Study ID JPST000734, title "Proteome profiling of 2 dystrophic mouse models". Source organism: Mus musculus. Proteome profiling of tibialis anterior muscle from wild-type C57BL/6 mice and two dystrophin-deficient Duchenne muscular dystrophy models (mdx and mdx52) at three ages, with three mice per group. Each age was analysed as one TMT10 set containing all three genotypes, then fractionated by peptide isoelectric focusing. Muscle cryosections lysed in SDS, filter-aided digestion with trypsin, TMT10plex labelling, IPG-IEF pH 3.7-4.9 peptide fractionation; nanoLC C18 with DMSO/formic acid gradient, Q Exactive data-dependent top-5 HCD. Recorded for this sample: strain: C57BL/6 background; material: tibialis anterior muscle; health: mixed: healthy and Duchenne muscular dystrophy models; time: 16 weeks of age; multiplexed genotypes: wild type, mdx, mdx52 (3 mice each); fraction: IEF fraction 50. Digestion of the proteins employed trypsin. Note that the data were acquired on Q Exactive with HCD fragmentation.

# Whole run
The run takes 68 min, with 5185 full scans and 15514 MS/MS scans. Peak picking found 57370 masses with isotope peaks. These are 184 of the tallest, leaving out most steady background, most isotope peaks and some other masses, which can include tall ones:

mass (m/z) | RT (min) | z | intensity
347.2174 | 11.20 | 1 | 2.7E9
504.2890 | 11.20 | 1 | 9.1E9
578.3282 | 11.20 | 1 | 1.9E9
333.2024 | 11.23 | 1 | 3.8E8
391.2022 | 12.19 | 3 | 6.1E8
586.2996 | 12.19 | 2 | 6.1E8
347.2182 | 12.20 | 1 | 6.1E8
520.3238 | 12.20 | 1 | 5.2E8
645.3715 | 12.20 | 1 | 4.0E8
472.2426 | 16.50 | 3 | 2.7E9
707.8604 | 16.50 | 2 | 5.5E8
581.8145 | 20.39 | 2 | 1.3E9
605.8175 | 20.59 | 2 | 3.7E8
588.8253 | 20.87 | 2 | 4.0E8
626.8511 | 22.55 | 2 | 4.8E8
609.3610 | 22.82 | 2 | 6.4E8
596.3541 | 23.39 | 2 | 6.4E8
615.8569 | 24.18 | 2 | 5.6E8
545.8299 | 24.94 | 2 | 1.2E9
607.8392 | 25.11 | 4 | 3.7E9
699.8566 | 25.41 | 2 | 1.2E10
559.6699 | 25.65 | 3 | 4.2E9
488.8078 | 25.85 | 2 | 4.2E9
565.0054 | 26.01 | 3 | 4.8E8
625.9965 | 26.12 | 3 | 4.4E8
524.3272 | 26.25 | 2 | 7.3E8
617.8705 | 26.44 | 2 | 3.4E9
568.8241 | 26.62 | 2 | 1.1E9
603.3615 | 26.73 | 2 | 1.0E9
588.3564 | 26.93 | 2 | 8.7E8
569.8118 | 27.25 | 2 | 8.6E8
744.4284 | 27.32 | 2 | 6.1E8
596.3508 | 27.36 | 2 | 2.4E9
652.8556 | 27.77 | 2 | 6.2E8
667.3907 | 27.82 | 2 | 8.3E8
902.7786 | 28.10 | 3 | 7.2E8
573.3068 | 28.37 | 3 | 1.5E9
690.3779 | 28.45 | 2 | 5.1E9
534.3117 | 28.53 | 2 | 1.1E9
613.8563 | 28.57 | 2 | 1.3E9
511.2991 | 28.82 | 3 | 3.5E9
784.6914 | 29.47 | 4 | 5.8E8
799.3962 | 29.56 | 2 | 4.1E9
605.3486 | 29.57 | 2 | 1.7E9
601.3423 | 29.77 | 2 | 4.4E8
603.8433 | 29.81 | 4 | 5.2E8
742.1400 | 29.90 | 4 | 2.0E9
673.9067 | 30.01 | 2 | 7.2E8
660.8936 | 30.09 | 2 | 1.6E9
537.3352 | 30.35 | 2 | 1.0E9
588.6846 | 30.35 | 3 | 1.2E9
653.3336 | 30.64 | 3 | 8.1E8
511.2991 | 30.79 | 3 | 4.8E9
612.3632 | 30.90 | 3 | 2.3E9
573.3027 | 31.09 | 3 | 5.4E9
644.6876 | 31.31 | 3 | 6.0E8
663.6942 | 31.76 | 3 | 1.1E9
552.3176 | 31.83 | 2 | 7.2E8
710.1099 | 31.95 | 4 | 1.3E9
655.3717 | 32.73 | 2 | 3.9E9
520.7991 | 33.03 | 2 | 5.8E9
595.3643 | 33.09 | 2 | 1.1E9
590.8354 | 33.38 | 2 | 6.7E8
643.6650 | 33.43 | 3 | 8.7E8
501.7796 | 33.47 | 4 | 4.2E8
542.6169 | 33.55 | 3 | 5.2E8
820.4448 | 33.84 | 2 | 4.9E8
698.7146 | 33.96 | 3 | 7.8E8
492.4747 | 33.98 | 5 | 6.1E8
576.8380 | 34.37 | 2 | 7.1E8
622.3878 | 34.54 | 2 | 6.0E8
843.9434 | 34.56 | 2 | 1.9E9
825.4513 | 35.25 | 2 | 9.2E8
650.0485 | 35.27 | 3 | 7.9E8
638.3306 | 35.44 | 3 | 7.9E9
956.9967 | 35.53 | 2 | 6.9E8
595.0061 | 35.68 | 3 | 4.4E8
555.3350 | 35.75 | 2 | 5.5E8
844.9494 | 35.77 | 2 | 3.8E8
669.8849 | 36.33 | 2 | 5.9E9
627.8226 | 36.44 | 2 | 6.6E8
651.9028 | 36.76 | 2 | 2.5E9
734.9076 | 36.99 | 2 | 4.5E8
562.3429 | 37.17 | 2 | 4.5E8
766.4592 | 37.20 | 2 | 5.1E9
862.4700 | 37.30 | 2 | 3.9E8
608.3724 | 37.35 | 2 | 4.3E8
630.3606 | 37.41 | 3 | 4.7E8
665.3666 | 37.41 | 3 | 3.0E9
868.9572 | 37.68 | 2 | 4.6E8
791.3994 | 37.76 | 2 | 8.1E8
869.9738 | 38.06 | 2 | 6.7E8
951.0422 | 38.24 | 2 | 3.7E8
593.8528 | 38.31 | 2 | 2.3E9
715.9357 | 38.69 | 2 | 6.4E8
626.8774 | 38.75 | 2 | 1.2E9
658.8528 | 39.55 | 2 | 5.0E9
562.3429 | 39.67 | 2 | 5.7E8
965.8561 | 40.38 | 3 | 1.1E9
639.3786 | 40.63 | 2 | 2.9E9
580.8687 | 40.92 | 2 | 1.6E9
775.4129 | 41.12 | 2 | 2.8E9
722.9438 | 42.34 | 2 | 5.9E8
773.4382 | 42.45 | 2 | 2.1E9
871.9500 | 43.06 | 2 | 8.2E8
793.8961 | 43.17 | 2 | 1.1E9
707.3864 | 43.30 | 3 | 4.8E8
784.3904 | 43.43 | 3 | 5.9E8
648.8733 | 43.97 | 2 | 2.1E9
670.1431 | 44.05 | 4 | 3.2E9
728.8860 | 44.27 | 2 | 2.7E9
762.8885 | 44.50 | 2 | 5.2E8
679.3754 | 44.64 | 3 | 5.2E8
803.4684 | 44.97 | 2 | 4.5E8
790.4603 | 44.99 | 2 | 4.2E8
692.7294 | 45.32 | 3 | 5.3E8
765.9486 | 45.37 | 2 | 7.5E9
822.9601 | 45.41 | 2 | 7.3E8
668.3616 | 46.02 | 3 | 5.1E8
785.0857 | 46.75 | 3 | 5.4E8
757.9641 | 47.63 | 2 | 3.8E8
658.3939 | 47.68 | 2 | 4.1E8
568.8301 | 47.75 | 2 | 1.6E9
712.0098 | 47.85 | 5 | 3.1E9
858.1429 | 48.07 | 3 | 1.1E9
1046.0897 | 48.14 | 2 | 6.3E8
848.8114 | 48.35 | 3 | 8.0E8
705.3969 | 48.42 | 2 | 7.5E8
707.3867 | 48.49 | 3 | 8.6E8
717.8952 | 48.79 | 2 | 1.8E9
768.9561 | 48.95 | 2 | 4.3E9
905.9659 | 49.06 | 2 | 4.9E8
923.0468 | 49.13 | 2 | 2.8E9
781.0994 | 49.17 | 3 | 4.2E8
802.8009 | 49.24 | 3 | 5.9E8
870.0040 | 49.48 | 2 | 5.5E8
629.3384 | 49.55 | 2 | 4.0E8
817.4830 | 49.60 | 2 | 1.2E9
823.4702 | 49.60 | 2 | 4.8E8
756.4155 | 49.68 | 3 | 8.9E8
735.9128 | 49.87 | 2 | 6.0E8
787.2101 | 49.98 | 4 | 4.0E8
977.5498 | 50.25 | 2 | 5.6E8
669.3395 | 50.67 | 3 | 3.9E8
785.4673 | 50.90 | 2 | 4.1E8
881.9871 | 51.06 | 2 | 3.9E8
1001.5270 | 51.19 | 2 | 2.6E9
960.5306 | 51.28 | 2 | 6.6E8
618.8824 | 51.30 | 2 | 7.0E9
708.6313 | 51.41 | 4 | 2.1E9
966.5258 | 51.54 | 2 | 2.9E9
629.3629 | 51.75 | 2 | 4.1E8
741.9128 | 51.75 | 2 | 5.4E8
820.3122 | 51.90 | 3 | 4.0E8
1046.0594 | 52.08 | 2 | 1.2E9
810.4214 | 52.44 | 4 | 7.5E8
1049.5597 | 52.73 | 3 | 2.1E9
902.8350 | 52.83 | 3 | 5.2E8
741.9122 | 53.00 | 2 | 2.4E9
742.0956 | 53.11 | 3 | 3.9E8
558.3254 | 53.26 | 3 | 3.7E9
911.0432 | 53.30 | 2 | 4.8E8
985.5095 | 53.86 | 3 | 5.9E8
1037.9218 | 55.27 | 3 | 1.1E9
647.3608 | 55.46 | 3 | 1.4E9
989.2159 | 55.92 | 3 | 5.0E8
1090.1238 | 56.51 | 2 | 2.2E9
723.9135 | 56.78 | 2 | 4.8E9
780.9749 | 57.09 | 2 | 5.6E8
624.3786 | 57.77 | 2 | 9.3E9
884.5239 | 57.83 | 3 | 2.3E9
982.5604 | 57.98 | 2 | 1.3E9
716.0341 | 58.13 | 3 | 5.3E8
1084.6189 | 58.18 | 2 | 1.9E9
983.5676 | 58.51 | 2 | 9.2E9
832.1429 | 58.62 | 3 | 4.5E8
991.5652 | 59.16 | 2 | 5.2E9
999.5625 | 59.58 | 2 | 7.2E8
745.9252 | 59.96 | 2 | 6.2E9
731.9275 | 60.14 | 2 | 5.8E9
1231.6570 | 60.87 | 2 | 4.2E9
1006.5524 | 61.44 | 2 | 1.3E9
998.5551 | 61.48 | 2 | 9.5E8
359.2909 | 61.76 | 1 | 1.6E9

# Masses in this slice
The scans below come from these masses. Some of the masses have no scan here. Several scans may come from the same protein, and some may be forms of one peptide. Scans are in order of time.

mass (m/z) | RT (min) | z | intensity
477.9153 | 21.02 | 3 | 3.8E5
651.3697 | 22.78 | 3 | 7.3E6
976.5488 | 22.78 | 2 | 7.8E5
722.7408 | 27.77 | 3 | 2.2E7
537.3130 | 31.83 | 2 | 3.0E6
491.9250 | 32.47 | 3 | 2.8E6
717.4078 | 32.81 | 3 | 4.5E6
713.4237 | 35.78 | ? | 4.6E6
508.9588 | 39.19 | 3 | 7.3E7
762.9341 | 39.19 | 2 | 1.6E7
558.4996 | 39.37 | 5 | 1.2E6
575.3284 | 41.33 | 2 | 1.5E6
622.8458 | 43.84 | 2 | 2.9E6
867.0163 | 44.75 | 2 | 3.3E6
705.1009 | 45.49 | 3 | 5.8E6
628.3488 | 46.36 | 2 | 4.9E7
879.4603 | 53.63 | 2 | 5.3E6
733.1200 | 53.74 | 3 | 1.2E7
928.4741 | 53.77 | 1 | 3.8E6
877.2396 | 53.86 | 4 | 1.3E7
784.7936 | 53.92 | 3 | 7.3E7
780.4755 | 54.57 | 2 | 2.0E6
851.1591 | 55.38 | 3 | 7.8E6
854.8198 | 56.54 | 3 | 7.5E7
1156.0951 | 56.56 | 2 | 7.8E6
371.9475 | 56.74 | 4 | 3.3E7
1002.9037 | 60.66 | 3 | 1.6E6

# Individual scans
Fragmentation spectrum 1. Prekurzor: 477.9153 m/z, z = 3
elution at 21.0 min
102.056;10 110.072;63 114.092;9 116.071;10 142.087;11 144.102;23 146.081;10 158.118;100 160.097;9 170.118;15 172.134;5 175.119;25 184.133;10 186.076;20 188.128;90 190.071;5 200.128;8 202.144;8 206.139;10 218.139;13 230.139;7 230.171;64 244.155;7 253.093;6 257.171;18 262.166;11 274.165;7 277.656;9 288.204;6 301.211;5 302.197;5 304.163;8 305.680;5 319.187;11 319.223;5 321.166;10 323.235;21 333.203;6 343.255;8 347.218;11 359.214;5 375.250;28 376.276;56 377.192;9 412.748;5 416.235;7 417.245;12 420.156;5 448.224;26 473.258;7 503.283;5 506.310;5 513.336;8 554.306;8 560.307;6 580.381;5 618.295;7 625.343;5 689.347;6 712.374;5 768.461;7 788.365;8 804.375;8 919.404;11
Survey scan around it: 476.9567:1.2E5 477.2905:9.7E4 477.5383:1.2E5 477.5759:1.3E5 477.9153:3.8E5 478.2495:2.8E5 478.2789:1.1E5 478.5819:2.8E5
What each peak is: 376.28 (y1 +K(+229.16)), 513.34 (y2 +H), 257.17 (y2^2+), 343.26 (b1 +(+229.16)-L), 503.28 (b2 +C(+57.02)), 560.31 (b3 +G), 689.35 (b4 +E), 804.38 (b5 +D), 919.40 (b6 +D), 305.68 (y3-H2O^2+), 102.06 (imm. E), 110.07 (imm. H), 230.17 (whole tag)
Match: (+229.16)-LC(+57.02)GEDDHK(+229.16) (very strong)

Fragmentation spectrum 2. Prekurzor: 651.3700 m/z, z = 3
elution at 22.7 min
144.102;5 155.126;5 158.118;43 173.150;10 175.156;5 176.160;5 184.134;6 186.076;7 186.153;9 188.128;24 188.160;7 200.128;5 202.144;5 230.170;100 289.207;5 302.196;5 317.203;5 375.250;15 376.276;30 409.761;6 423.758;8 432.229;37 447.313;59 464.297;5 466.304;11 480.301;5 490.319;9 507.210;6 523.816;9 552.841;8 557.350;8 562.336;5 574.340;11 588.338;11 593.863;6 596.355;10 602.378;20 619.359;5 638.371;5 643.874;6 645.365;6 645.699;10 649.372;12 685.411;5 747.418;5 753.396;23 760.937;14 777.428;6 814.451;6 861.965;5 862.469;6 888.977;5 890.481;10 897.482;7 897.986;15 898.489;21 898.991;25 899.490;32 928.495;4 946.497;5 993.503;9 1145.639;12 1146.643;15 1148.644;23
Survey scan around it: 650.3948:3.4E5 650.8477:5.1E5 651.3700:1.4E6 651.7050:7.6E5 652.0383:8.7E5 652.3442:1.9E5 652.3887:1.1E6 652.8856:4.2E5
What each peak is: 376.28 (y1 +K(+229.16)), 447.31 (y2 +A), 562.34 (y3 +D), 649.37 (y4 +S), 777.43 (y5 +Q), 993.50 (y7 +SE), 760.94 (y10^2+ +GK(+229.16)I), 317.20 (b1 +(+229.16)-S), 432.23 (b2 +D), 423.76 (b4^2+ +GK(+229.16)), 480.30 (b5^2+ +I), 523.82 (b6^2+ +S), 588.34 (b7^2+ +E), 753.40 (b10^2+ +QSD), 289.21 (a1), 645.37 (p-H2O^3+), 645.70 (p-NH3^3+), 230.17 (whole tag)
Match: (+229.16)-SDGK(+229.16)ISEQSDAK(+229.16) (very strong)

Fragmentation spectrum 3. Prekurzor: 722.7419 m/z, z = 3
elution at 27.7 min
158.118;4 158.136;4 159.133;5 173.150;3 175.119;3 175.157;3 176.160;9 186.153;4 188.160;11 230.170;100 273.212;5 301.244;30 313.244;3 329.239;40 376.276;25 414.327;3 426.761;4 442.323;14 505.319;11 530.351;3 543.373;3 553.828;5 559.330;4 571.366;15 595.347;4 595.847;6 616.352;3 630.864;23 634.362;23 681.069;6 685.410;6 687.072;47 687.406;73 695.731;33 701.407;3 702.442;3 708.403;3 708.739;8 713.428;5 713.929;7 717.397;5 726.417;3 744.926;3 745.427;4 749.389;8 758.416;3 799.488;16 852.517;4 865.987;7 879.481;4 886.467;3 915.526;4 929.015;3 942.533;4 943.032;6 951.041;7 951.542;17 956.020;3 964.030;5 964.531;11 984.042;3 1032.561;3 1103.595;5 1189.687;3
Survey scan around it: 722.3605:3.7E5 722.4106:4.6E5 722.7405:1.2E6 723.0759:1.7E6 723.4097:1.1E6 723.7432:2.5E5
What each peak is: 376.28 (y1 +K(+229.16)), 505.32 (y2 +E), 634.36 (y3 +E), 749.39 (y4 +D), 553.83 (y5^2+ +K(+229.16)), 329.24 (b1 +(+229.16)-V), 442.32 (b2 +I), 571.37 (b3 +E), 685.41 (b4 +N), 616.35 (y3-H2O), 1189.69 (y6-CH4SO), 886.47 (b11-H2O^2+), 301.24 (a1), 414.33 (a2), 543.37 (a3), 230.17 (whole tag)
Match: (+229.16)-VIENRAM(+15.99)K(+229.16)DEEK(+229.16) at M+1 (moderate) or (+229.16)-VIEN(+0.98)RAM(+15.99)K(+229.16)DEEK(+229.16) (very weak)

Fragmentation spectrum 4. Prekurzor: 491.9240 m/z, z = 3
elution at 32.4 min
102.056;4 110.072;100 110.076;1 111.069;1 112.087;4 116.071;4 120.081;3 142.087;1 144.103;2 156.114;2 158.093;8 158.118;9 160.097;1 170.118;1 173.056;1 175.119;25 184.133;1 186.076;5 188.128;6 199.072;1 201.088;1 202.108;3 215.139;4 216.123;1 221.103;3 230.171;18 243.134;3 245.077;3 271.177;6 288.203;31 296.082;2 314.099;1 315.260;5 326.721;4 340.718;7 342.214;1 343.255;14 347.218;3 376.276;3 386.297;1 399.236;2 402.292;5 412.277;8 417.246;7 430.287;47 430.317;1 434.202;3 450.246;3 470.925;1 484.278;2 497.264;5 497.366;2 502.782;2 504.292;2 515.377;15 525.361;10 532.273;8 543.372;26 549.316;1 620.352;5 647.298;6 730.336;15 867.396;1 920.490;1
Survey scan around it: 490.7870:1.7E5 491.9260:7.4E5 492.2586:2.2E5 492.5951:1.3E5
What each peak is: 175.12 (y1 +R), 288.20 (y2 +L), 417.25 (y3 +E), 532.27 (y4 +D), 647.30 (y5 +D), 343.26 (b1 +(+229.16)-L), 430.29 (b2 +S), 543.37 (b3 +I), 340.72 (b4^2+ +H), 158.09 (y1-NH3), 271.18 (y2-NH3), 399.24 (y3-H2O), 730.34 (y6-CH4SO), 867.40 (y7-CH4SO), 412.28 (b2-H2O), 525.36 (b3-H2O), 315.26 (a1), 402.29 (a2), 515.38 (a3), 215.14 (internal EL-CO), 243.13 (internal EL), 245.08 (internal DE), 102.06 (imm. E), 110.07 (imm. H), 112.09 (imm. R-NH3), 230.17 (whole tag)
Match: (+229.16)-LSIHM(+15.99)DDELR (very strong)

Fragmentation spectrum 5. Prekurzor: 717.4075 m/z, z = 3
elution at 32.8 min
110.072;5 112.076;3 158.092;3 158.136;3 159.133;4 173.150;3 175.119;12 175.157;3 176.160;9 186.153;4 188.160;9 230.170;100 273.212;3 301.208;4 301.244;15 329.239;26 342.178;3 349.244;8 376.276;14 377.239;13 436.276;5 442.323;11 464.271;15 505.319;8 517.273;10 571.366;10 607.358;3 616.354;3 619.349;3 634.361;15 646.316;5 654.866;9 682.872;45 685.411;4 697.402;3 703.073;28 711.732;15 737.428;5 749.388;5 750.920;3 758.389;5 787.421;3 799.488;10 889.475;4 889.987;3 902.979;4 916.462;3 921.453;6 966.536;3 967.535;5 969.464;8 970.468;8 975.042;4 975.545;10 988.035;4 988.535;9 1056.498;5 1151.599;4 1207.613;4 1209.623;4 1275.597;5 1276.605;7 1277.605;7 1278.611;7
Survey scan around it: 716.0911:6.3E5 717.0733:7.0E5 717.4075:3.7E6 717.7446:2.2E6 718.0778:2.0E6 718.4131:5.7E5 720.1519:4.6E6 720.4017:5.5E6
What each peak is: 376.28 (y1 +K(+229.16)), 505.32 (y2 +E), 634.36 (y3 +E), 749.39 (y4 +D), 619.35 (y6^2+ +MK(+229.16)), 654.87 (y7^2+ +A), 329.24 (b1 +(+229.16)-V), 442.32 (b2 +I), 571.37 (b3 +E), 616.35 (y3-H2O), 902.98 (y11-NH3^2+), 301.24 (a1), 711.73 (p-NH3^3+), 230.17 (whole tag)
Match: (+229.16)-VIEN(+0.98)RAMK(+229.16)DEEK(+229.16) (moderate) or (+229.16)-VIENRAMK(+229.16)DEEK(+229.16) at M+1 (very weak)

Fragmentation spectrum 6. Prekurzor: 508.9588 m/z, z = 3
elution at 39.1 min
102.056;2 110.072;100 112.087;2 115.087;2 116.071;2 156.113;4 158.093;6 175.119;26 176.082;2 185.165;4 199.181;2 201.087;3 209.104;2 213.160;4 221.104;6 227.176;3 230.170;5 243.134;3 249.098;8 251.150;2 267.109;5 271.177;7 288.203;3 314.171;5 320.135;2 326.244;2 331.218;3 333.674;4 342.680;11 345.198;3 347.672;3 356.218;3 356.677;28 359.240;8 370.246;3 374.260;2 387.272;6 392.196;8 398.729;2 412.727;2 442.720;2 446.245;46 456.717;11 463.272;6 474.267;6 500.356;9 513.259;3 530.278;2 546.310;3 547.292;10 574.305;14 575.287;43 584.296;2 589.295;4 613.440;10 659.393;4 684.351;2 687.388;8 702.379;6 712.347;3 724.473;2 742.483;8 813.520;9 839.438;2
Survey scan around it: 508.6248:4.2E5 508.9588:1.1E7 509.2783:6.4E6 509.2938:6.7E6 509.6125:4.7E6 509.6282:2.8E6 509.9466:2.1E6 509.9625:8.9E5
What each peak is: 175.12 (y1 +R), 288.20 (y2 +L), 387.27 (y3 +V), 500.36 (y4 +I), 613.44 (y5 +L), 742.48 (y6 +E), 813.52 (y7 +A), 331.22 (b1 +(+229.16)-T), 446.25 (b2 +D), 575.29 (b3 +E), 712.35 (b4 +H), 356.68 (b4^2+), 392.20 (b5^2+ +A), 456.72 (b6^2+ +E), 513.26 (b7^2+ +L), 158.09 (y1-NH3), 271.18 (y2-NH3), 370.25 (y3-NH3), 724.47 (y6-H2O), 347.67 (b4-H2O^2+), 547.29 (a3), 684.35 (a4), 185.17 (internal IV-CO), 199.18 (internal LI-CO), 201.09 (internal AE), 209.10 (internal HA), 213.16 (internal IV), 227.18 (internal LI), 243.13 (internal EL), 249.10 (internal EH-H2O), 267.11 (internal EH), 314.17 (internal AEL), 326.24 (internal LIV), 356.22 (internal ELI), 102.06 (imm. E), 110.07 (imm. H), 112.09 (imm. R-NH3), 230.17 (whole tag)
Match: (+229.16)-TDEHAELIVLR (very strong)
Likely interfering peptide: (+229.16)-DTQLHLDDALR (3+, m/z 509.28): 359.24 (y3), 474.27 (y4), 574.31 (b3), 589.30 (y5), 687.39 (b4), 702.38 (y6), 839.44 (y7)

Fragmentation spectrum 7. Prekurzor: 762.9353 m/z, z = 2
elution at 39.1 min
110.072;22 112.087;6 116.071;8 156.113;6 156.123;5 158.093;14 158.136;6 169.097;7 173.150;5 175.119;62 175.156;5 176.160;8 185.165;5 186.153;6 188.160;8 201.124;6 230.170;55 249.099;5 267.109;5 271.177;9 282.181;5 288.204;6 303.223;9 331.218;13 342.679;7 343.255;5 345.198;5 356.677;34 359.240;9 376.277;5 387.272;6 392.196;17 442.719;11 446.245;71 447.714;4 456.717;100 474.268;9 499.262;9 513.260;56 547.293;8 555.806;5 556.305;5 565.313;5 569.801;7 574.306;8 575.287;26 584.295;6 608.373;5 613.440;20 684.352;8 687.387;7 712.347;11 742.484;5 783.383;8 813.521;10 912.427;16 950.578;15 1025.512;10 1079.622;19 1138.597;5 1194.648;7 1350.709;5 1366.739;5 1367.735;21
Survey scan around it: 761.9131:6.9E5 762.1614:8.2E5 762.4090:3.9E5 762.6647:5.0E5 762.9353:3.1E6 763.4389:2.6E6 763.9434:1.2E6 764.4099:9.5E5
The same neutral mass as scan 6, in a different charge state and at about the same time. Shared peaks include scan 6's b6^2+, b7^2+, y1, y2, y3, y5, y6 and y7.
What each peak is: 175.12 (y1 +R), 288.20 (y2 +L), 387.27 (y3 +V), 613.44 (y5 +LI), 742.48 (y6 +E), 813.52 (y7 +A), 950.58 (y8 +H), 1079.62 (y9 +E), 1194.65 (y10 +D), 331.22 (b1 +(+229.16)-T), 446.25 (b2 +D), 575.29 (b3 +E), 712.35 (b4 +H), 783.38 (b5 +A), 392.20 (b5^2+), 912.43 (b6 +E), 456.72 (b6^2+), 1025.51 (b7 +L), 513.26 (b7^2+), 1138.60 (b8 +I), 569.80 (b8^2+), 158.09 (y1-NH3), 271.18 (y2-NH3), 447.71 (b6-H2O^2+), 303.22 (a1), 547.29 (a3), 684.35 (a4), 249.10 (internal EH-H2O), 267.11 (internal EH), 110.07 (imm. H), 112.09 (imm. R-NH3), 230.17 (whole tag)
Match: (+229.16)-TDEHAELIVLR (very strong)

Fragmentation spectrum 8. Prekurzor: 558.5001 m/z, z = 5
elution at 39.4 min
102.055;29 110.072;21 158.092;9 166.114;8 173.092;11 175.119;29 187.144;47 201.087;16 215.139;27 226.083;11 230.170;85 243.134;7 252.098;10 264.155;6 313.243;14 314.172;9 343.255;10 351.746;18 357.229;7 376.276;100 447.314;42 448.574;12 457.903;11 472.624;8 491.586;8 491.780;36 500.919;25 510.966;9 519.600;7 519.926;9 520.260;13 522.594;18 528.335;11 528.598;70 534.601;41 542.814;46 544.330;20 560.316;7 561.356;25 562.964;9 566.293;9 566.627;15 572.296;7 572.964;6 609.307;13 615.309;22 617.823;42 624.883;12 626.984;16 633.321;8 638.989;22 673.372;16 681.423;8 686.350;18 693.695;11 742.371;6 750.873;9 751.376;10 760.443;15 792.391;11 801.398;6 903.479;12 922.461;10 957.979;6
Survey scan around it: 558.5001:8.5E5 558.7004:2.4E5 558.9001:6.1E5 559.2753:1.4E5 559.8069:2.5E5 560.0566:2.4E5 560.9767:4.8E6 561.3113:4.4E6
What each peak is: 376.28 (y1 +K(+229.16)), 447.31 (y2 +A), 561.36 (y3 +N), 343.26 (b1 +(+229.16)-I), 357.23 (b4^2+ +VDR), 491.78 (b7^2+ +PGD), 617.82 (b9^2+ +HD), 686.35 (b10^2+ +H), 457.90 (b10^3+), 750.87 (b11^2+ +E), 500.92 (b11^3+), 801.40 (b12^2+ +T), 534.60 (b12^3+), 572.30 (b13^3+ +L), 922.46 (b14^2+ +E), 615.31 (b14^3+), 957.98 (b15^2+ +A), 638.99 (b15^3+), 544.33 (y3-NH3), 673.37 (y4-NH3), 609.31 (b9-NH3^2+), 792.39 (b12-H2O^2+), 173.09 (internal EA-CO), 187.14 (internal TL-CO), 201.09 (internal EA), 215.14 (internal TL), 243.13 (internal LE), 314.17 (internal LEA), 102.06 (imm. E), 110.07 (imm. H), 230.17 (whole tag), 751.38 (b11^2+ isotope)
Match: (+229.16)-IVDRPGDHDHETLEAIAENAK(+229.16) (very strong)

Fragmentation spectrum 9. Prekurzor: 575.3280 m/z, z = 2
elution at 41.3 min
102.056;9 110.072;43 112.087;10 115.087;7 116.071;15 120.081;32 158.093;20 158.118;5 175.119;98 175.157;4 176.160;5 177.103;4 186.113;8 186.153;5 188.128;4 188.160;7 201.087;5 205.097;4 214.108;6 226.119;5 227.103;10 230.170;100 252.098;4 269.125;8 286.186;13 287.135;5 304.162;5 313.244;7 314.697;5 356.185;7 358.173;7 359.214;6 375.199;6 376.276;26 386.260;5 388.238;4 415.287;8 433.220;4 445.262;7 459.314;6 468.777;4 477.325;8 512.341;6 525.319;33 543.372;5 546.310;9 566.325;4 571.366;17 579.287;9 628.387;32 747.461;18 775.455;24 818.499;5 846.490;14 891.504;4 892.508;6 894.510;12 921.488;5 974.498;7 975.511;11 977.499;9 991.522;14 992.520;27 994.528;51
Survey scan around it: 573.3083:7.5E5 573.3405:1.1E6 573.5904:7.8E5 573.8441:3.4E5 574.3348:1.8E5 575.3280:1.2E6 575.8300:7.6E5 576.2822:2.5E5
What each peak is: 175.12 (y1 +R), 304.16 (y2 +E), 375.20 (y3 +A), 579.29 (y5 +GF), 571.37 (b2 +(+229.16)-LK(+100.02)), 628.39 (b3 +G), 775.46 (b4 +F), 846.49 (b5 +A), 158.09 (y1-NH3), 287.14 (y2-NH3), 358.17 (y3-NH3), 543.37 (a2), 747.46 (a4), 818.50 (a5), 566.33 (p-H2O^2+), 102.06 (imm. E), 112.09 (imm. R-NH3), 120.08 (imm. F), 230.17 (whole tag)
Match: (+229.16)-LK(+100.02)GFAER (strong)

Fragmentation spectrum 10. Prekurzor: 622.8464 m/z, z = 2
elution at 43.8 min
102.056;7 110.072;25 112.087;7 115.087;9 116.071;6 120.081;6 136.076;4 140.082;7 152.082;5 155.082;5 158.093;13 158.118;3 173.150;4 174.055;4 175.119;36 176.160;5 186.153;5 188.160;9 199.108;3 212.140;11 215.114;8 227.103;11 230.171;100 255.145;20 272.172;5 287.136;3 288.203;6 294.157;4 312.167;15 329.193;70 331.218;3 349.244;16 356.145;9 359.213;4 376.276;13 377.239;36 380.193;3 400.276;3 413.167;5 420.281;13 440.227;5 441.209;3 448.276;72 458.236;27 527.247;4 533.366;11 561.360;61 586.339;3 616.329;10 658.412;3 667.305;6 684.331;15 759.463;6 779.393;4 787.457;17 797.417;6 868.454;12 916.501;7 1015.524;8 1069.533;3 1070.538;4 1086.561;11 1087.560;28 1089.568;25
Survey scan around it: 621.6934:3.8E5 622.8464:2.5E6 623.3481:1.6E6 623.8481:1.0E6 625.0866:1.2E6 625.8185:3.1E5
What each peak is: 175.12 (y1 +R), 272.17 (y2 +P), 329.19 (y3 +G), 458.24 (y4 +E), 684.33 (y6 +PE), 797.42 (y7 +L), 868.45 (y8 +A), 377.24 (b1 +(+229.16)-F), 448.28 (b2 +A), 561.36 (b3 +L), 658.41 (b4 +P), 787.46 (b5 +E), 916.50 (b6 +E), 158.09 (y1-NH3), 255.15 (y2-NH3), 312.17 (y3-NH3), 440.23 (y4-H2O), 441.21 (y4-NH3), 667.31 (y6-NH3), 349.24 (a1), 420.28 (a2), 533.37 (a3), 759.46 (a5), 155.08 (internal GP), 199.11 (internal PE-CO), 227.10 (internal PE), 356.15 (internal PEE), 413.17 (internal PEEG), 102.06 (imm. E), 112.09 (imm. R-NH3), 120.08 (imm. F), 230.17 (whole tag)
Match: (+229.16)-FALPEEGPR (very strong)

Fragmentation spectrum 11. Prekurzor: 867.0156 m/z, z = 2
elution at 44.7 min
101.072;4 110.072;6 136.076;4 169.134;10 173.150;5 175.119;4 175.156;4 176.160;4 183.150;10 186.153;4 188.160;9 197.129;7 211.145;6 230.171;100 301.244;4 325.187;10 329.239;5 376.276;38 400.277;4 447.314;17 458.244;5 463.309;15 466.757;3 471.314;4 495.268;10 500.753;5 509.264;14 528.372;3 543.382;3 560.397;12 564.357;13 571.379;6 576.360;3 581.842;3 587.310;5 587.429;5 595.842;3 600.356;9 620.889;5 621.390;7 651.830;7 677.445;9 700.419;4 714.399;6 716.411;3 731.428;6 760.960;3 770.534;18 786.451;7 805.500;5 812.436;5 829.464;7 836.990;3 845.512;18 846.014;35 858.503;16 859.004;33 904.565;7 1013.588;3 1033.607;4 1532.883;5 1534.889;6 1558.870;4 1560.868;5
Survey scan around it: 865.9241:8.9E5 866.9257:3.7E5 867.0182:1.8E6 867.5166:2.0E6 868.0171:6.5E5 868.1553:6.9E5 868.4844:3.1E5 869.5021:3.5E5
What each peak is: 376.28 (y1 +K(+229.16)), 463.31 (y2 +S), 564.36 (y3 +T), 677.45 (y4 +L), 805.50 (y5 +Q), 904.57 (y6 +V), 1033.61 (y7 +E), 700.42 (b3 +(+229.16)-IK(+100.02)E), 829.46 (b4 +E), 812.44 (b4-NH3), 858.50 (p-NH3^2+), 101.07 (imm. Q), 230.17 (whole tag)
Match: (+229.16)-IK(+100.02)EEVQLTSK(+229.16) (strong)

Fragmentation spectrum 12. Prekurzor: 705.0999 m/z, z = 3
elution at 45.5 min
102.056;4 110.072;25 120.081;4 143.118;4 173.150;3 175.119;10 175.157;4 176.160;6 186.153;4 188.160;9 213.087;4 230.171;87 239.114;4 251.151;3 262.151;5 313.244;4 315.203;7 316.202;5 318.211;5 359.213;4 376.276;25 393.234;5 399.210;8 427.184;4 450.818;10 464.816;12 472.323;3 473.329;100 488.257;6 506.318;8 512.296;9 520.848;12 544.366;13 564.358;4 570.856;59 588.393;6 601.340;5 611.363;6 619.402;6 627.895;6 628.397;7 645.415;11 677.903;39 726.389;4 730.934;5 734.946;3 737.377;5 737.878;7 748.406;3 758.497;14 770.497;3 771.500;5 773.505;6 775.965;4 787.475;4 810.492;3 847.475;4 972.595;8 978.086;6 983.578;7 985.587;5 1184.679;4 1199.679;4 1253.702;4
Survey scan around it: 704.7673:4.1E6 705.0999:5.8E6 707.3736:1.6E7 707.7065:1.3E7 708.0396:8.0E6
What each peak is: 376.28 (y1 +K(+229.16)), 473.33 (y2 +P), 544.37 (y3 +A), 645.42 (y4 +T), 758.50 (y5 +I), 972.60 (y7 +VD), 1184.68 (y9 +PD), 464.82 (b3^2+ +(+229.16)-LK(+100.02)K(+229.16)), 570.86 (b5^2+ +PD), 677.90 (b7^2+ +VD), 775.97 (b9-H2O^2+), 213.09 (internal PD), 427.18 (internal PDVD), 230.17 (whole tag)
Match: (+229.16)-LK(+100.02)K(+229.16)PDVDITAPK(+229.16) at M+1 (strong)

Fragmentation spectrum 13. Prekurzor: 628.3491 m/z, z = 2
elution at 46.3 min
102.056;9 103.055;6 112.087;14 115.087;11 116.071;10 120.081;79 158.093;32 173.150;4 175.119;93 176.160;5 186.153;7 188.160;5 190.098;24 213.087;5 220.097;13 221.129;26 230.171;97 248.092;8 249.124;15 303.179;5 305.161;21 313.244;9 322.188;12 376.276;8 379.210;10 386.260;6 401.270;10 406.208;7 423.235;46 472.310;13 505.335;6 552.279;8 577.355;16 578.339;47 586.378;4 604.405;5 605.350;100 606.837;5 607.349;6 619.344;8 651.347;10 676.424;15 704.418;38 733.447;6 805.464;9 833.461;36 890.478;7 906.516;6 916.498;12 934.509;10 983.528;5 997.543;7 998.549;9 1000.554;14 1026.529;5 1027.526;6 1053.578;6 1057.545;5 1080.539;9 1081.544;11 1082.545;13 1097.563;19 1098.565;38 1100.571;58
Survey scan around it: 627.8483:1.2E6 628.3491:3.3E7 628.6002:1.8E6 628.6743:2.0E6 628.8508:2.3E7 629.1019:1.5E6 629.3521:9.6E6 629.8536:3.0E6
What each peak is: 175.12 (y1 +R), 322.19 (y2 +F), 423.24 (y3 +T), 552.28 (y4 +E), 651.35 (y5 +V), 605.35 (b2 +(+229.16)-FK(+100.02)), 704.42 (b3 +V), 833.46 (b4 +E), 934.51 (b5 +T), 158.09 (y1-NH3), 305.16 (y2-NH3), 406.21 (y3-NH3), 916.50 (b5-H2O), 577.36 (a2), 676.42 (a3), 805.46 (a4), 906.52 (a5), 619.34 (p-H2O^2+), 221.13 (internal TF-CO), 249.12 (internal TF), 102.06 (imm. E), 112.09 (imm. R-NH3), 120.08 (imm. F), 230.17 (whole tag)
Match: (+229.16)-FK(+100.02)VETFR (strong)

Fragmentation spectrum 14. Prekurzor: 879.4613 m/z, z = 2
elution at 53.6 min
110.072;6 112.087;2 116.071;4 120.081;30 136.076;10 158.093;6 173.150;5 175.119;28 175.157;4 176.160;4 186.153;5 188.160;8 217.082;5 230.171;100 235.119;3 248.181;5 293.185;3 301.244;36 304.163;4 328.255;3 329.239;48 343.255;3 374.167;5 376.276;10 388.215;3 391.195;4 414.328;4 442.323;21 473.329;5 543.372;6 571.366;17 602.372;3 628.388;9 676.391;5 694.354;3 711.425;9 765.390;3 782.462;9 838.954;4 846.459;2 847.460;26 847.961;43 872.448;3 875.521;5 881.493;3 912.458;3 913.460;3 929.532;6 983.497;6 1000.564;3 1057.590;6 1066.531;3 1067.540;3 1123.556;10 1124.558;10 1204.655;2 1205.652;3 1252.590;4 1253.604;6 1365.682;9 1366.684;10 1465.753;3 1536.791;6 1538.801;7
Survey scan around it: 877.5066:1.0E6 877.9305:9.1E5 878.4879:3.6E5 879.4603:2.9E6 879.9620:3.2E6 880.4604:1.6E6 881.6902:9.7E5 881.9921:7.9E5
What each peak is: 175.12 (y1 +R), 304.16 (y2 +E), 391.20 (y3 +S), 694.35 (y6 +GFV), 765.39 (y7 +A), 912.46 (y8 +F), 983.50 (y9 +A), 329.24 (b1 +(+229.16)-V), 442.32 (b2 +L), 571.37 (b3 +E), 628.39 (b4 +G), 846.46 (b6 +M(+15.99)A), 158.09 (y1-NH3), 374.17 (y3-NH3), 1066.53 (y10-CH4SO), 1123.56 (y11-CH4SO), 1252.59 (y12-CH4SO), 1365.68 (y13-CH4SO), 711.43 (b5-CH4SO), 782.46 (b6-CH4SO), 929.53 (b7-CH4SO), 1000.56 (b8-CH4SO), 1057.59 (b9-CH4SO), 1204.66 (b10-CH4SO), 301.24 (a1), 414.33 (a2), 543.37 (a3), 847.46 (p-CH4SO^2+), 112.09 (imm. R-NH3), 120.08 (imm. F), 230.17 (whole tag), 847.96 (p-CH4SO^2+ isotope), 913.46 (y8 isotope), 1067.54 (y10-CH4SO isotope), 1124.56 (y11-CH4SO isotope), 1205.65 (b10-CH4SO isotope), 1366.68 (y13-CH4SO isotope)
Match: (+229.16)-VLEGM(+15.99)AFAGFVSER (very strong)

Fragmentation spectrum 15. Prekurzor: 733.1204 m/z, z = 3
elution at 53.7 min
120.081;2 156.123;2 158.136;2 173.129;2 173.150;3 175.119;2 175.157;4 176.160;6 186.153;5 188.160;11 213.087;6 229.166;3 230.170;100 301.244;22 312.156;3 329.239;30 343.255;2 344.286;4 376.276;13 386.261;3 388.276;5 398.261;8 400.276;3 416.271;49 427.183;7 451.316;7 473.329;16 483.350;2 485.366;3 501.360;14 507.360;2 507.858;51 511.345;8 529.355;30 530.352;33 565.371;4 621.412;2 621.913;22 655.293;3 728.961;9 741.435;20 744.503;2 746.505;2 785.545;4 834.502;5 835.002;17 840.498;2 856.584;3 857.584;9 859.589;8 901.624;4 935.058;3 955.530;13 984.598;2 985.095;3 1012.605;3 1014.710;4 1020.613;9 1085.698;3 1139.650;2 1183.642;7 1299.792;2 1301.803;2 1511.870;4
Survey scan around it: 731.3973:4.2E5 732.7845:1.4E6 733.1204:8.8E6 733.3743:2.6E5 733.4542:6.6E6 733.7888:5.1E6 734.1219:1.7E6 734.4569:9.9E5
What each peak is: no assignments
Match: unassigned

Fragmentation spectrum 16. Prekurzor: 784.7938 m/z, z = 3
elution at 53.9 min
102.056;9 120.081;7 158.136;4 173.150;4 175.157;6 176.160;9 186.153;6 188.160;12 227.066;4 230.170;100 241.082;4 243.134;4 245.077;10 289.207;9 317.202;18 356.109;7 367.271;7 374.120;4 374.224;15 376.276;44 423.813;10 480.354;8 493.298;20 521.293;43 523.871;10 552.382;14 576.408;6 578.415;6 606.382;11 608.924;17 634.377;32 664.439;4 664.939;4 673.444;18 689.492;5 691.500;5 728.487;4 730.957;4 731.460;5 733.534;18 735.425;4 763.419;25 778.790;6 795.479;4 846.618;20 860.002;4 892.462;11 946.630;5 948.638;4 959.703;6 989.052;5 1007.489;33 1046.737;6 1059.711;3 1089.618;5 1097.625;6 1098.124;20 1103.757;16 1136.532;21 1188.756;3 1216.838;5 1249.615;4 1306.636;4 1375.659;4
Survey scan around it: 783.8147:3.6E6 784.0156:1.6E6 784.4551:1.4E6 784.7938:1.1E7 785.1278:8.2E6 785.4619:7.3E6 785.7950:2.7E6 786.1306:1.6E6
What each peak is: 376.28 (y1 +K(+229.16)), 733.53 (y2 +K(+229.16)), 367.27 (y2^2+), 1103.76 (y6), 552.38 (y6^2+), 673.44 (y8^2+ +LE), 730.96 (y9^2+ +D), 664.44 (y8-H2O^2+), 102.06 (imm. E), 230.17 (whole tag), 664.94 (y8-H2O^2+ isotope), 731.46 (y9^2+ isotope)
Match: (+229.16)-ARIC(+57.02)C(+57.02)DLEVLASK(+229.16)K(+229.16) at M+2 (very weak)

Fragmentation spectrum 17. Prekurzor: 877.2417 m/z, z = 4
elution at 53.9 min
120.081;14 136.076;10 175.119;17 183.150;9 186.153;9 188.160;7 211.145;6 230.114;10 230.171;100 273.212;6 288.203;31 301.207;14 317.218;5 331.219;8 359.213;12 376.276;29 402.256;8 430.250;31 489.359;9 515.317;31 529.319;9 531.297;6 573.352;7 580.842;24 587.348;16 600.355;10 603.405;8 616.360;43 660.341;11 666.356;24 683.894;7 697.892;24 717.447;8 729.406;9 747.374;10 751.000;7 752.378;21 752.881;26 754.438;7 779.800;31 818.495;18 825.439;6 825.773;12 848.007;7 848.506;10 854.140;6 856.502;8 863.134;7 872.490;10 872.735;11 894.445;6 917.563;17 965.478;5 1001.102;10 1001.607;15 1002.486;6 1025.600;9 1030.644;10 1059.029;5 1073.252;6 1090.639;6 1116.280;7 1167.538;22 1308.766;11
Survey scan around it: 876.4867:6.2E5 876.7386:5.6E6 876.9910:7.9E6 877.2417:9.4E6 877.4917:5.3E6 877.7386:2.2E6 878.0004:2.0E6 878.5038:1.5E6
What each peak is: 376.28 (y1 +K(+229.16)), 489.36 (y2 +L), 603.41 (y3 +N), 717.45 (y4 +N), 818.50 (y5 +T), 917.56 (y6 +V), 1030.64 (y7 +I), 751.00 (y9^2+ +LK(+229.16)), 1001.10 (y13^2+), 301.21 (b1 +(+229.16)-A), 430.25 (b2 +E), 529.32 (b3 +V), 600.36 (b4 +A), 729.41 (b5 +E), 587.35 (b7^2+ +SK(+229.16)), 273.21 (a1), 402.26 (a2), 872.74 (p-H2O^4+), 230.17 (whole tag), 1001.61 (y13^2+ isotope)
Match: (+229.16)-AEVAESK(+229.16)C(+57.02)GDLEEELK(+229.16)IVTNNLK(+229.16) (strong)

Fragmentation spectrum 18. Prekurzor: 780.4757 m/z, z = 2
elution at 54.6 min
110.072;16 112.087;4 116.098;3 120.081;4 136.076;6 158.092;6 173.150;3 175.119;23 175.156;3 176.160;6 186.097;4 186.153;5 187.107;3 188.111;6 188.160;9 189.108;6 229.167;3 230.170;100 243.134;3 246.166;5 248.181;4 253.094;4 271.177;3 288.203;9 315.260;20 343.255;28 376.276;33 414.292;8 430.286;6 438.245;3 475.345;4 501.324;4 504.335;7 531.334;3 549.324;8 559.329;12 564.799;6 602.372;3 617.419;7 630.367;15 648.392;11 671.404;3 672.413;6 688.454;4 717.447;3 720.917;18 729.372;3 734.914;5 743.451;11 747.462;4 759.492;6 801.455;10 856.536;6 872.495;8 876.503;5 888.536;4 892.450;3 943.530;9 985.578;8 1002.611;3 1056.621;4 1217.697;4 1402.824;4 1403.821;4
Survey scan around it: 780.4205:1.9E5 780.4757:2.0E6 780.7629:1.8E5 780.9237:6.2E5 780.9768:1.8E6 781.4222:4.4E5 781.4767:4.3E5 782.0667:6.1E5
What each peak is: 376.28 (y1 +K(+229.16)), 504.34 (y2 +Q), 617.42 (y3 +L), 688.45 (y4 +A), 759.49 (y5 +A), 888.54 (y6 +E), 1217.70 (y9 +SEL), 343.26 (b1 +(+229.16)-I), 430.29 (b2 +S), 559.33 (b3 +E), 672.41 (b4 +L), 801.46 (b5 +E), 872.50 (b6 +A), 943.53 (b7 +A), 1056.62 (b8 +L), 315.26 (a1), 531.33 (a3), 230.17 (whole tag)
Match: (+229.16)-ISELEAALQK(+229.16) (very strong)

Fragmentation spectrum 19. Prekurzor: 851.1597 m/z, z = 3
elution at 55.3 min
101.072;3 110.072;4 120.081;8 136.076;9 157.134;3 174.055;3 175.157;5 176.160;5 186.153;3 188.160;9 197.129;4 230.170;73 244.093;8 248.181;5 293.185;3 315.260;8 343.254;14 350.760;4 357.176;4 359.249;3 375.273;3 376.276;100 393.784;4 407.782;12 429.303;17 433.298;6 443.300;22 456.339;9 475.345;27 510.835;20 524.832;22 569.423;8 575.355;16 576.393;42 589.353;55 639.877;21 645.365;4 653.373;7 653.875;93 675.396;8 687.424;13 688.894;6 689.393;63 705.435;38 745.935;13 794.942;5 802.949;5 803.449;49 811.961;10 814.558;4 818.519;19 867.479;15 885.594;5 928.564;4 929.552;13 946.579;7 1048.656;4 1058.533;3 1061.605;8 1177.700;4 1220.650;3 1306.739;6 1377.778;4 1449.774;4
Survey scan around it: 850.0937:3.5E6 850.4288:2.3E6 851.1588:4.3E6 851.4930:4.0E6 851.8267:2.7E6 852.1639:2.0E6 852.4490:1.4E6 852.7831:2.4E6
What each peak is: 376.28 (y1 +K(+229.16)), 475.35 (y2 +V), 576.39 (y3 +T), 705.44 (y4 +E), 818.52 (y5 +L), 946.58 (y6 +Q), 1061.61 (y7 +D), 343.25 (b1 +(+229.16)-L), 350.76 (b2^2+ +K(+229.16)), 814.56 (b3 +N), 407.78 (b3^2+), 885.59 (b4 +A), 443.30 (b4^2+), 1048.66 (b5 +Y), 524.83 (b5^2+), 1177.70 (b6 +E), 589.35 (b6^2+), 1306.74 (b7 +E), 653.88 (b7^2+), 1377.78 (b8 +A), 689.39 (b8^2+), 745.94 (b9^2+ +L), 803.45 (b10^2+ +D), 867.48 (b11^2+ +Q), 359.25 (y1-NH3), 687.42 (y4-H2O), 928.56 (y6-H2O), 929.55 (y6-NH3), 645.37 (b7-NH3^2+), 794.94 (b10-NH3^2+), 315.26 (a1), 244.09 (internal DQ), 357.18 (internal LDQ), 101.07 (imm. Q), 136.08 (imm. Y), 230.17 (whole tag)
Match: (+229.16)-LK(+229.16)NAYEEALDQLETVK(+229.16) (very strong)

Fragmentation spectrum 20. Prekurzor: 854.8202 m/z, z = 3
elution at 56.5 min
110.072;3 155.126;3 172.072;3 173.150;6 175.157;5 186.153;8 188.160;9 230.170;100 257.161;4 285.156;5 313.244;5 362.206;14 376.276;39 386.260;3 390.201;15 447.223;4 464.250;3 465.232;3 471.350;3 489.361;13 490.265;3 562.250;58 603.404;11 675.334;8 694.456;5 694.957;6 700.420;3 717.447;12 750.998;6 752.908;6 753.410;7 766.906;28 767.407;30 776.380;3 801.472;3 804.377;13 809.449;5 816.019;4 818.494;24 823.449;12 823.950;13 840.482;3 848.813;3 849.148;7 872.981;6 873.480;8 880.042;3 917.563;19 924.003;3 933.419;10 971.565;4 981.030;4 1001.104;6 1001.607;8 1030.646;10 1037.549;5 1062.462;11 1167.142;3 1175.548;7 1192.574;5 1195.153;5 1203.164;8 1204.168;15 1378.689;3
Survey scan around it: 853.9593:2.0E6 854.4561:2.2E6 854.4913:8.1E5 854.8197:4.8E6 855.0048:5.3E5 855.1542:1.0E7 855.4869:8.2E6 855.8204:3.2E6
Compared with scan 17, this peptide measures about 943.50 Da lighter. Recurring here: scan 17's y2, y3, y4, y5, y6, y7, y9^2+ and y13^2+.
What each peak is: 376.28 (y1 +K(+229.16)), 489.36 (y2 +L), 603.40 (y3 +N), 717.45 (y4 +N), 818.49 (y5 +T), 917.56 (y6 +V), 1030.65 (y7 +I), 694.46 (y8^2+ +K(+229.16)), 751.00 (y9^2+ +L), 880.04 (y11^2+ +EE), 1001.10 (y13^2+ +LE), 390.20 (b1 +(+229.16)-C(+57.02)), 447.22 (b2 +G), 562.25 (b3 +D), 675.33 (b4 +L), 804.38 (b5 +E), 933.42 (b6 +E), 1062.46 (b7 +E), 1175.55 (b8 +L), 766.91 (b9^2+ +K(+229.16)), 823.45 (b10^2+ +I), 872.98 (b11^2+ +V), 1037.55 (b14^2+ +TNN), 471.35 (y2-H2O), 700.42 (y4-NH3), 801.47 (y5-NH3), 362.21 (a1), 776.38 (a5), 848.81 (p-H2O^3+), 849.15 (p-NH3^3+), 230.17 (whole tag), 694.96 (y8^2+ isotope), 767.41 (b9^2+ isotope), 823.95 (b10^2+ isotope), 873.48 (b11^2+ isotope), 1001.61 (y13^2+ isotope)
Match: (+229.16)-C(+57.02)GDLEEELK(+229.16)IVTNNLK(+229.16) (very strong)

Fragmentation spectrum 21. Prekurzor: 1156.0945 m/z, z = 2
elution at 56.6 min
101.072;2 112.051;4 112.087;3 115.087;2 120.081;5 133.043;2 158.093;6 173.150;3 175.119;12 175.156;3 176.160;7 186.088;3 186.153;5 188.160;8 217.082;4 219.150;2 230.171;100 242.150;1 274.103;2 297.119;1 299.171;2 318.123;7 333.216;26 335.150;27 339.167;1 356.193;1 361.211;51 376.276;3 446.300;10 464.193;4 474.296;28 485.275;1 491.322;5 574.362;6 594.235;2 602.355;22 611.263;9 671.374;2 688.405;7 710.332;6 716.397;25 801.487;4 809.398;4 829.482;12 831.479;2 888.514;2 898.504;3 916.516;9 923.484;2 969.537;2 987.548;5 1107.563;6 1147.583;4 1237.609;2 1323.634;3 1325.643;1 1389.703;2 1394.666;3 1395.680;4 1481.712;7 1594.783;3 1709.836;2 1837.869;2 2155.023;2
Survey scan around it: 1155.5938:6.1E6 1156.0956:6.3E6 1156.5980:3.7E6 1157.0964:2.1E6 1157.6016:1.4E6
What each peak is: 175.12 (y1 +R), 335.15 (y2 +C(+57.02)), 464.19 (y3 +E), 611.26 (y4 +F), 710.33 (y5 +V), 809.40 (y6 +V), 1107.56 (y9 +GQL), 1323.63 (y11 +SE), 1394.67 (y12 +A), 1481.71 (y13 +S), 1594.78 (y14 +L), 361.21 (b1 +(+229.16)-M), 474.30 (b2 +L), 602.36 (b3 +Q), 716.40 (b4 +N), 829.48 (b5 +L), 916.52 (b6 +S), 987.55 (b7 +A), 158.09 (y1-NH3), 318.12 (y2-NH3), 594.24 (y4-NH3), 898.50 (b6-H2O), 969.54 (b7-H2O), 333.22 (a1), 446.30 (a2), 574.36 (a3), 688.41 (a4), 801.49 (a5), 888.51 (a6), 186.09 (internal GQ), 217.08 (internal SE), 242.15 (internal LQ), 274.10 (internal SEG), 299.17 (internal GQL), 356.19 (internal LQN), 101.07 (imm. Q), 112.09 (imm. R-NH3), 120.08 (imm. F), 133.04 (imm. C(cam)), 230.17 (whole tag), 1395.68 (y12 isotope)
Match: (+229.16)-MLQNLSASEGQLVVFEC(+57.02)R at M+1 (very strong)

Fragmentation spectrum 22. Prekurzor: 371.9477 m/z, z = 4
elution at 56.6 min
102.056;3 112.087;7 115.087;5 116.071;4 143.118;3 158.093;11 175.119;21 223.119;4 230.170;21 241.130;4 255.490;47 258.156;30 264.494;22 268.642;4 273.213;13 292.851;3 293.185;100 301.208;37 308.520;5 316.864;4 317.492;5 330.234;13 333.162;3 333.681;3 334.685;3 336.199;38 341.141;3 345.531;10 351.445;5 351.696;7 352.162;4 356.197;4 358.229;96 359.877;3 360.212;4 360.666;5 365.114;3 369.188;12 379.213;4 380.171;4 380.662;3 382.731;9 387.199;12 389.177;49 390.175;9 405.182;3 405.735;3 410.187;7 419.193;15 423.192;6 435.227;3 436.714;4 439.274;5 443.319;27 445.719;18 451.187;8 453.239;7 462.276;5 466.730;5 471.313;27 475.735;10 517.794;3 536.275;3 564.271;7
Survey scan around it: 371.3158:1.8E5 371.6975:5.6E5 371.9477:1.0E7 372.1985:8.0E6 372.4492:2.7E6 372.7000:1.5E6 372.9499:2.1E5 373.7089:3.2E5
What each peak is: no assignments
Match: no peptide assigned

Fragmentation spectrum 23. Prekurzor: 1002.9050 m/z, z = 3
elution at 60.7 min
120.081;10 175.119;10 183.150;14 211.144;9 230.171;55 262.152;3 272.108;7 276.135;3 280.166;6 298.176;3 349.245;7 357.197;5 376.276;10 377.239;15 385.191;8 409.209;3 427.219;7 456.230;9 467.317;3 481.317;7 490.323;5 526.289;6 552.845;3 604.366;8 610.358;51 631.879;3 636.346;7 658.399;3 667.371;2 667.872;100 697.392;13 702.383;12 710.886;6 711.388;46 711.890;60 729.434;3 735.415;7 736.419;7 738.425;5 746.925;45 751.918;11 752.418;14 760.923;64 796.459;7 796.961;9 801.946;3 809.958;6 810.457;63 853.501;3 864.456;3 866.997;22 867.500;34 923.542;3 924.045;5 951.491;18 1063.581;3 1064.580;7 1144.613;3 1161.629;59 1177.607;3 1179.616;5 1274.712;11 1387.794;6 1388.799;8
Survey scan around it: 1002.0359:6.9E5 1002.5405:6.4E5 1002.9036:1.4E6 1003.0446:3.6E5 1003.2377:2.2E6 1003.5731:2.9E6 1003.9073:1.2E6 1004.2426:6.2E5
What each peak is: 175.12 (y1 +R), 262.15 (y2 +S), 636.35 (y5 +FQV), 735.42 (y6 +V), 864.46 (y7 +E), 951.49 (y8 +S), 1064.58 (y9 +L), 1161.63 (y10 +P), 1274.71 (y11 +I), 1387.79 (y12 +L), 377.24 (b1 +(+229.16)-F), 490.32 (b2 +L), 604.37 (b3 +N), 481.32 (b4^2+ +K(+229.16)), 552.85 (b5^2+ +E(+14.02)), 610.36 (b6^2+ +D), 667.87 (b7^2+ +D), 711.39 (b8^2+ +S), 760.92 (b9^2+ +V), 810.46 (b10^2+ +V), 867.00 (b11^2+ +L), 923.54 (b12^2+ +I), 702.38 (b8-H2O^2+), 751.92 (b9-H2O^2+), 801.95 (b10-NH3^2+), 349.25 (a1), 183.15 (internal IP-CO), 211.14 (internal IP), 276.14 (internal FQ), 280.17 (internal PLS-H2O), 298.18 (internal PLS), 427.22 (internal PLSE), 526.29 (internal PLSEV), 120.08 (imm. F), 230.17 (whole tag), 711.89 (b8^2+ isotope), 752.42 (b9-H2O^2+ isotope), 867.50 (b11^2+ isotope), 924.05 (b12^2+ isotope), 1388.80 (y12 isotope)
Match: (+229.16)-FLNK(+229.16)E(+14.02)DDSVVLIPLSEVFQVSR (strong)

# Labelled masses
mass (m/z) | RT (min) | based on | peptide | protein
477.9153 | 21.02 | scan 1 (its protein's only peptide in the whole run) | (+229.16)-LC(+57.02)GEDDHK(+229.16) | Unc45b (rests on one peptide)
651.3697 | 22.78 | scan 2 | (+229.16)-SDGK(+229.16)ISEQSDAK(+229.16) | Atp5f1a
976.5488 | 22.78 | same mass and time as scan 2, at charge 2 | (+229.16)-SDGK(+229.16)ISEQSDAK(+229.16) | Atp5f1a
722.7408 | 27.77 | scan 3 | (+229.16)-VIENRAM(+15.99)K(+229.16)DEEK(+229.16) at M+1 (uncertain) | Tpm2 (or a close relative)
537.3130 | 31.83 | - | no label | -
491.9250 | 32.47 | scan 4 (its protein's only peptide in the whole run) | (+229.16)-LSIHM(+15.99)DDELR | Fry (rests on one peptide)
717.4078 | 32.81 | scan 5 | (+229.16)-VIEN(+0.98)RAMK(+229.16)DEEK(+229.16) (uncertain) | Tpm2 (or a close relative)
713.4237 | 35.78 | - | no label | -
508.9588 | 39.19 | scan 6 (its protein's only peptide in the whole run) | (+229.16)-TDEHAELIVLR | Neu2 (rests on one peptide)
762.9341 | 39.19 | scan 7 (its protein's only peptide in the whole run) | (+229.16)-TDEHAELIVLR | Neu2 (rests on one peptide)
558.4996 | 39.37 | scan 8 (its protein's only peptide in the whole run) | (+229.16)-IVDRPGDHDHETLEAIAENAK(+229.16) | Trnt1 (rests on one peptide)
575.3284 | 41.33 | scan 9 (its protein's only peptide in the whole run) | (+229.16)-LK(+100.02)GFAER | Adss1 (or a close relative) (rests on one peptide)
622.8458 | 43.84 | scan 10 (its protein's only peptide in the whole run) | (+229.16)-FALPEEGPR | Nbr1 (rests on one peptide)
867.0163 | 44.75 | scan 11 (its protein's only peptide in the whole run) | (+229.16)-IK(+100.02)EEVQLTSK(+229.16) | Gcn1 (rests on one peptide)
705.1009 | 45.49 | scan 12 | (+229.16)-LK(+100.02)K(+229.16)PDVDITAPK(+229.16) at M+1 | Ahnak
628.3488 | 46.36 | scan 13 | (+229.16)-FK(+100.02)VETFR | Pebp1
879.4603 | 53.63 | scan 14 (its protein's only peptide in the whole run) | (+229.16)-VLEGM(+15.99)AFAGFVSER | Sbf1 (rests on one peptide)
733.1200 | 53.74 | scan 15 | no label | -
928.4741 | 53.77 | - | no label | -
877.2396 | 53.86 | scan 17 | (+229.16)-AEVAESK(+229.16)C(+57.02)GDLEEELK(+229.16)IVTNNLK(+229.16) | Tpm2
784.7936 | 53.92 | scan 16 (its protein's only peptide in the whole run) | (+229.16)-ARIC(+57.02)C(+57.02)DLEVLASK(+229.16)K(+229.16) at M+2 (only a guess) | Pccb, if the peptide is right (rests on one peptide)
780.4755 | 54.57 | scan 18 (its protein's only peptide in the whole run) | (+229.16)-ISELEAALQK(+229.16) | Hook1 (rests on one peptide)
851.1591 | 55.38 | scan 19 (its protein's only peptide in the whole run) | (+229.16)-LK(+229.16)NAYEEALDQLETVK(+229.16) | Myh3 (rests on one peptide)
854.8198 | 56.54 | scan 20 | (+229.16)-C(+57.02)GDLEEELK(+229.16)IVTNNLK(+229.16) | Tpm2
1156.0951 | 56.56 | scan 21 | (+229.16)-MLQNLSASEGQLVVFEC(+57.02)R at M+1 | Mypn
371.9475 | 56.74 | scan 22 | no label | -
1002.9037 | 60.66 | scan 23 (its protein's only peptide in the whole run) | (+229.16)-FLNK(+229.16)E(+14.02)DDSVVLIPLSEVFQVSR | Art3 (rests on one peptide)

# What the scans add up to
- Scans 3, 5, 17 and 20: 3 peptides of Tropomyosin beta chain (Tpm2, P58774). These scans cover residues 129-140 and 183-205 of its 284 residues. 1 of the peptides could also come from a close relative.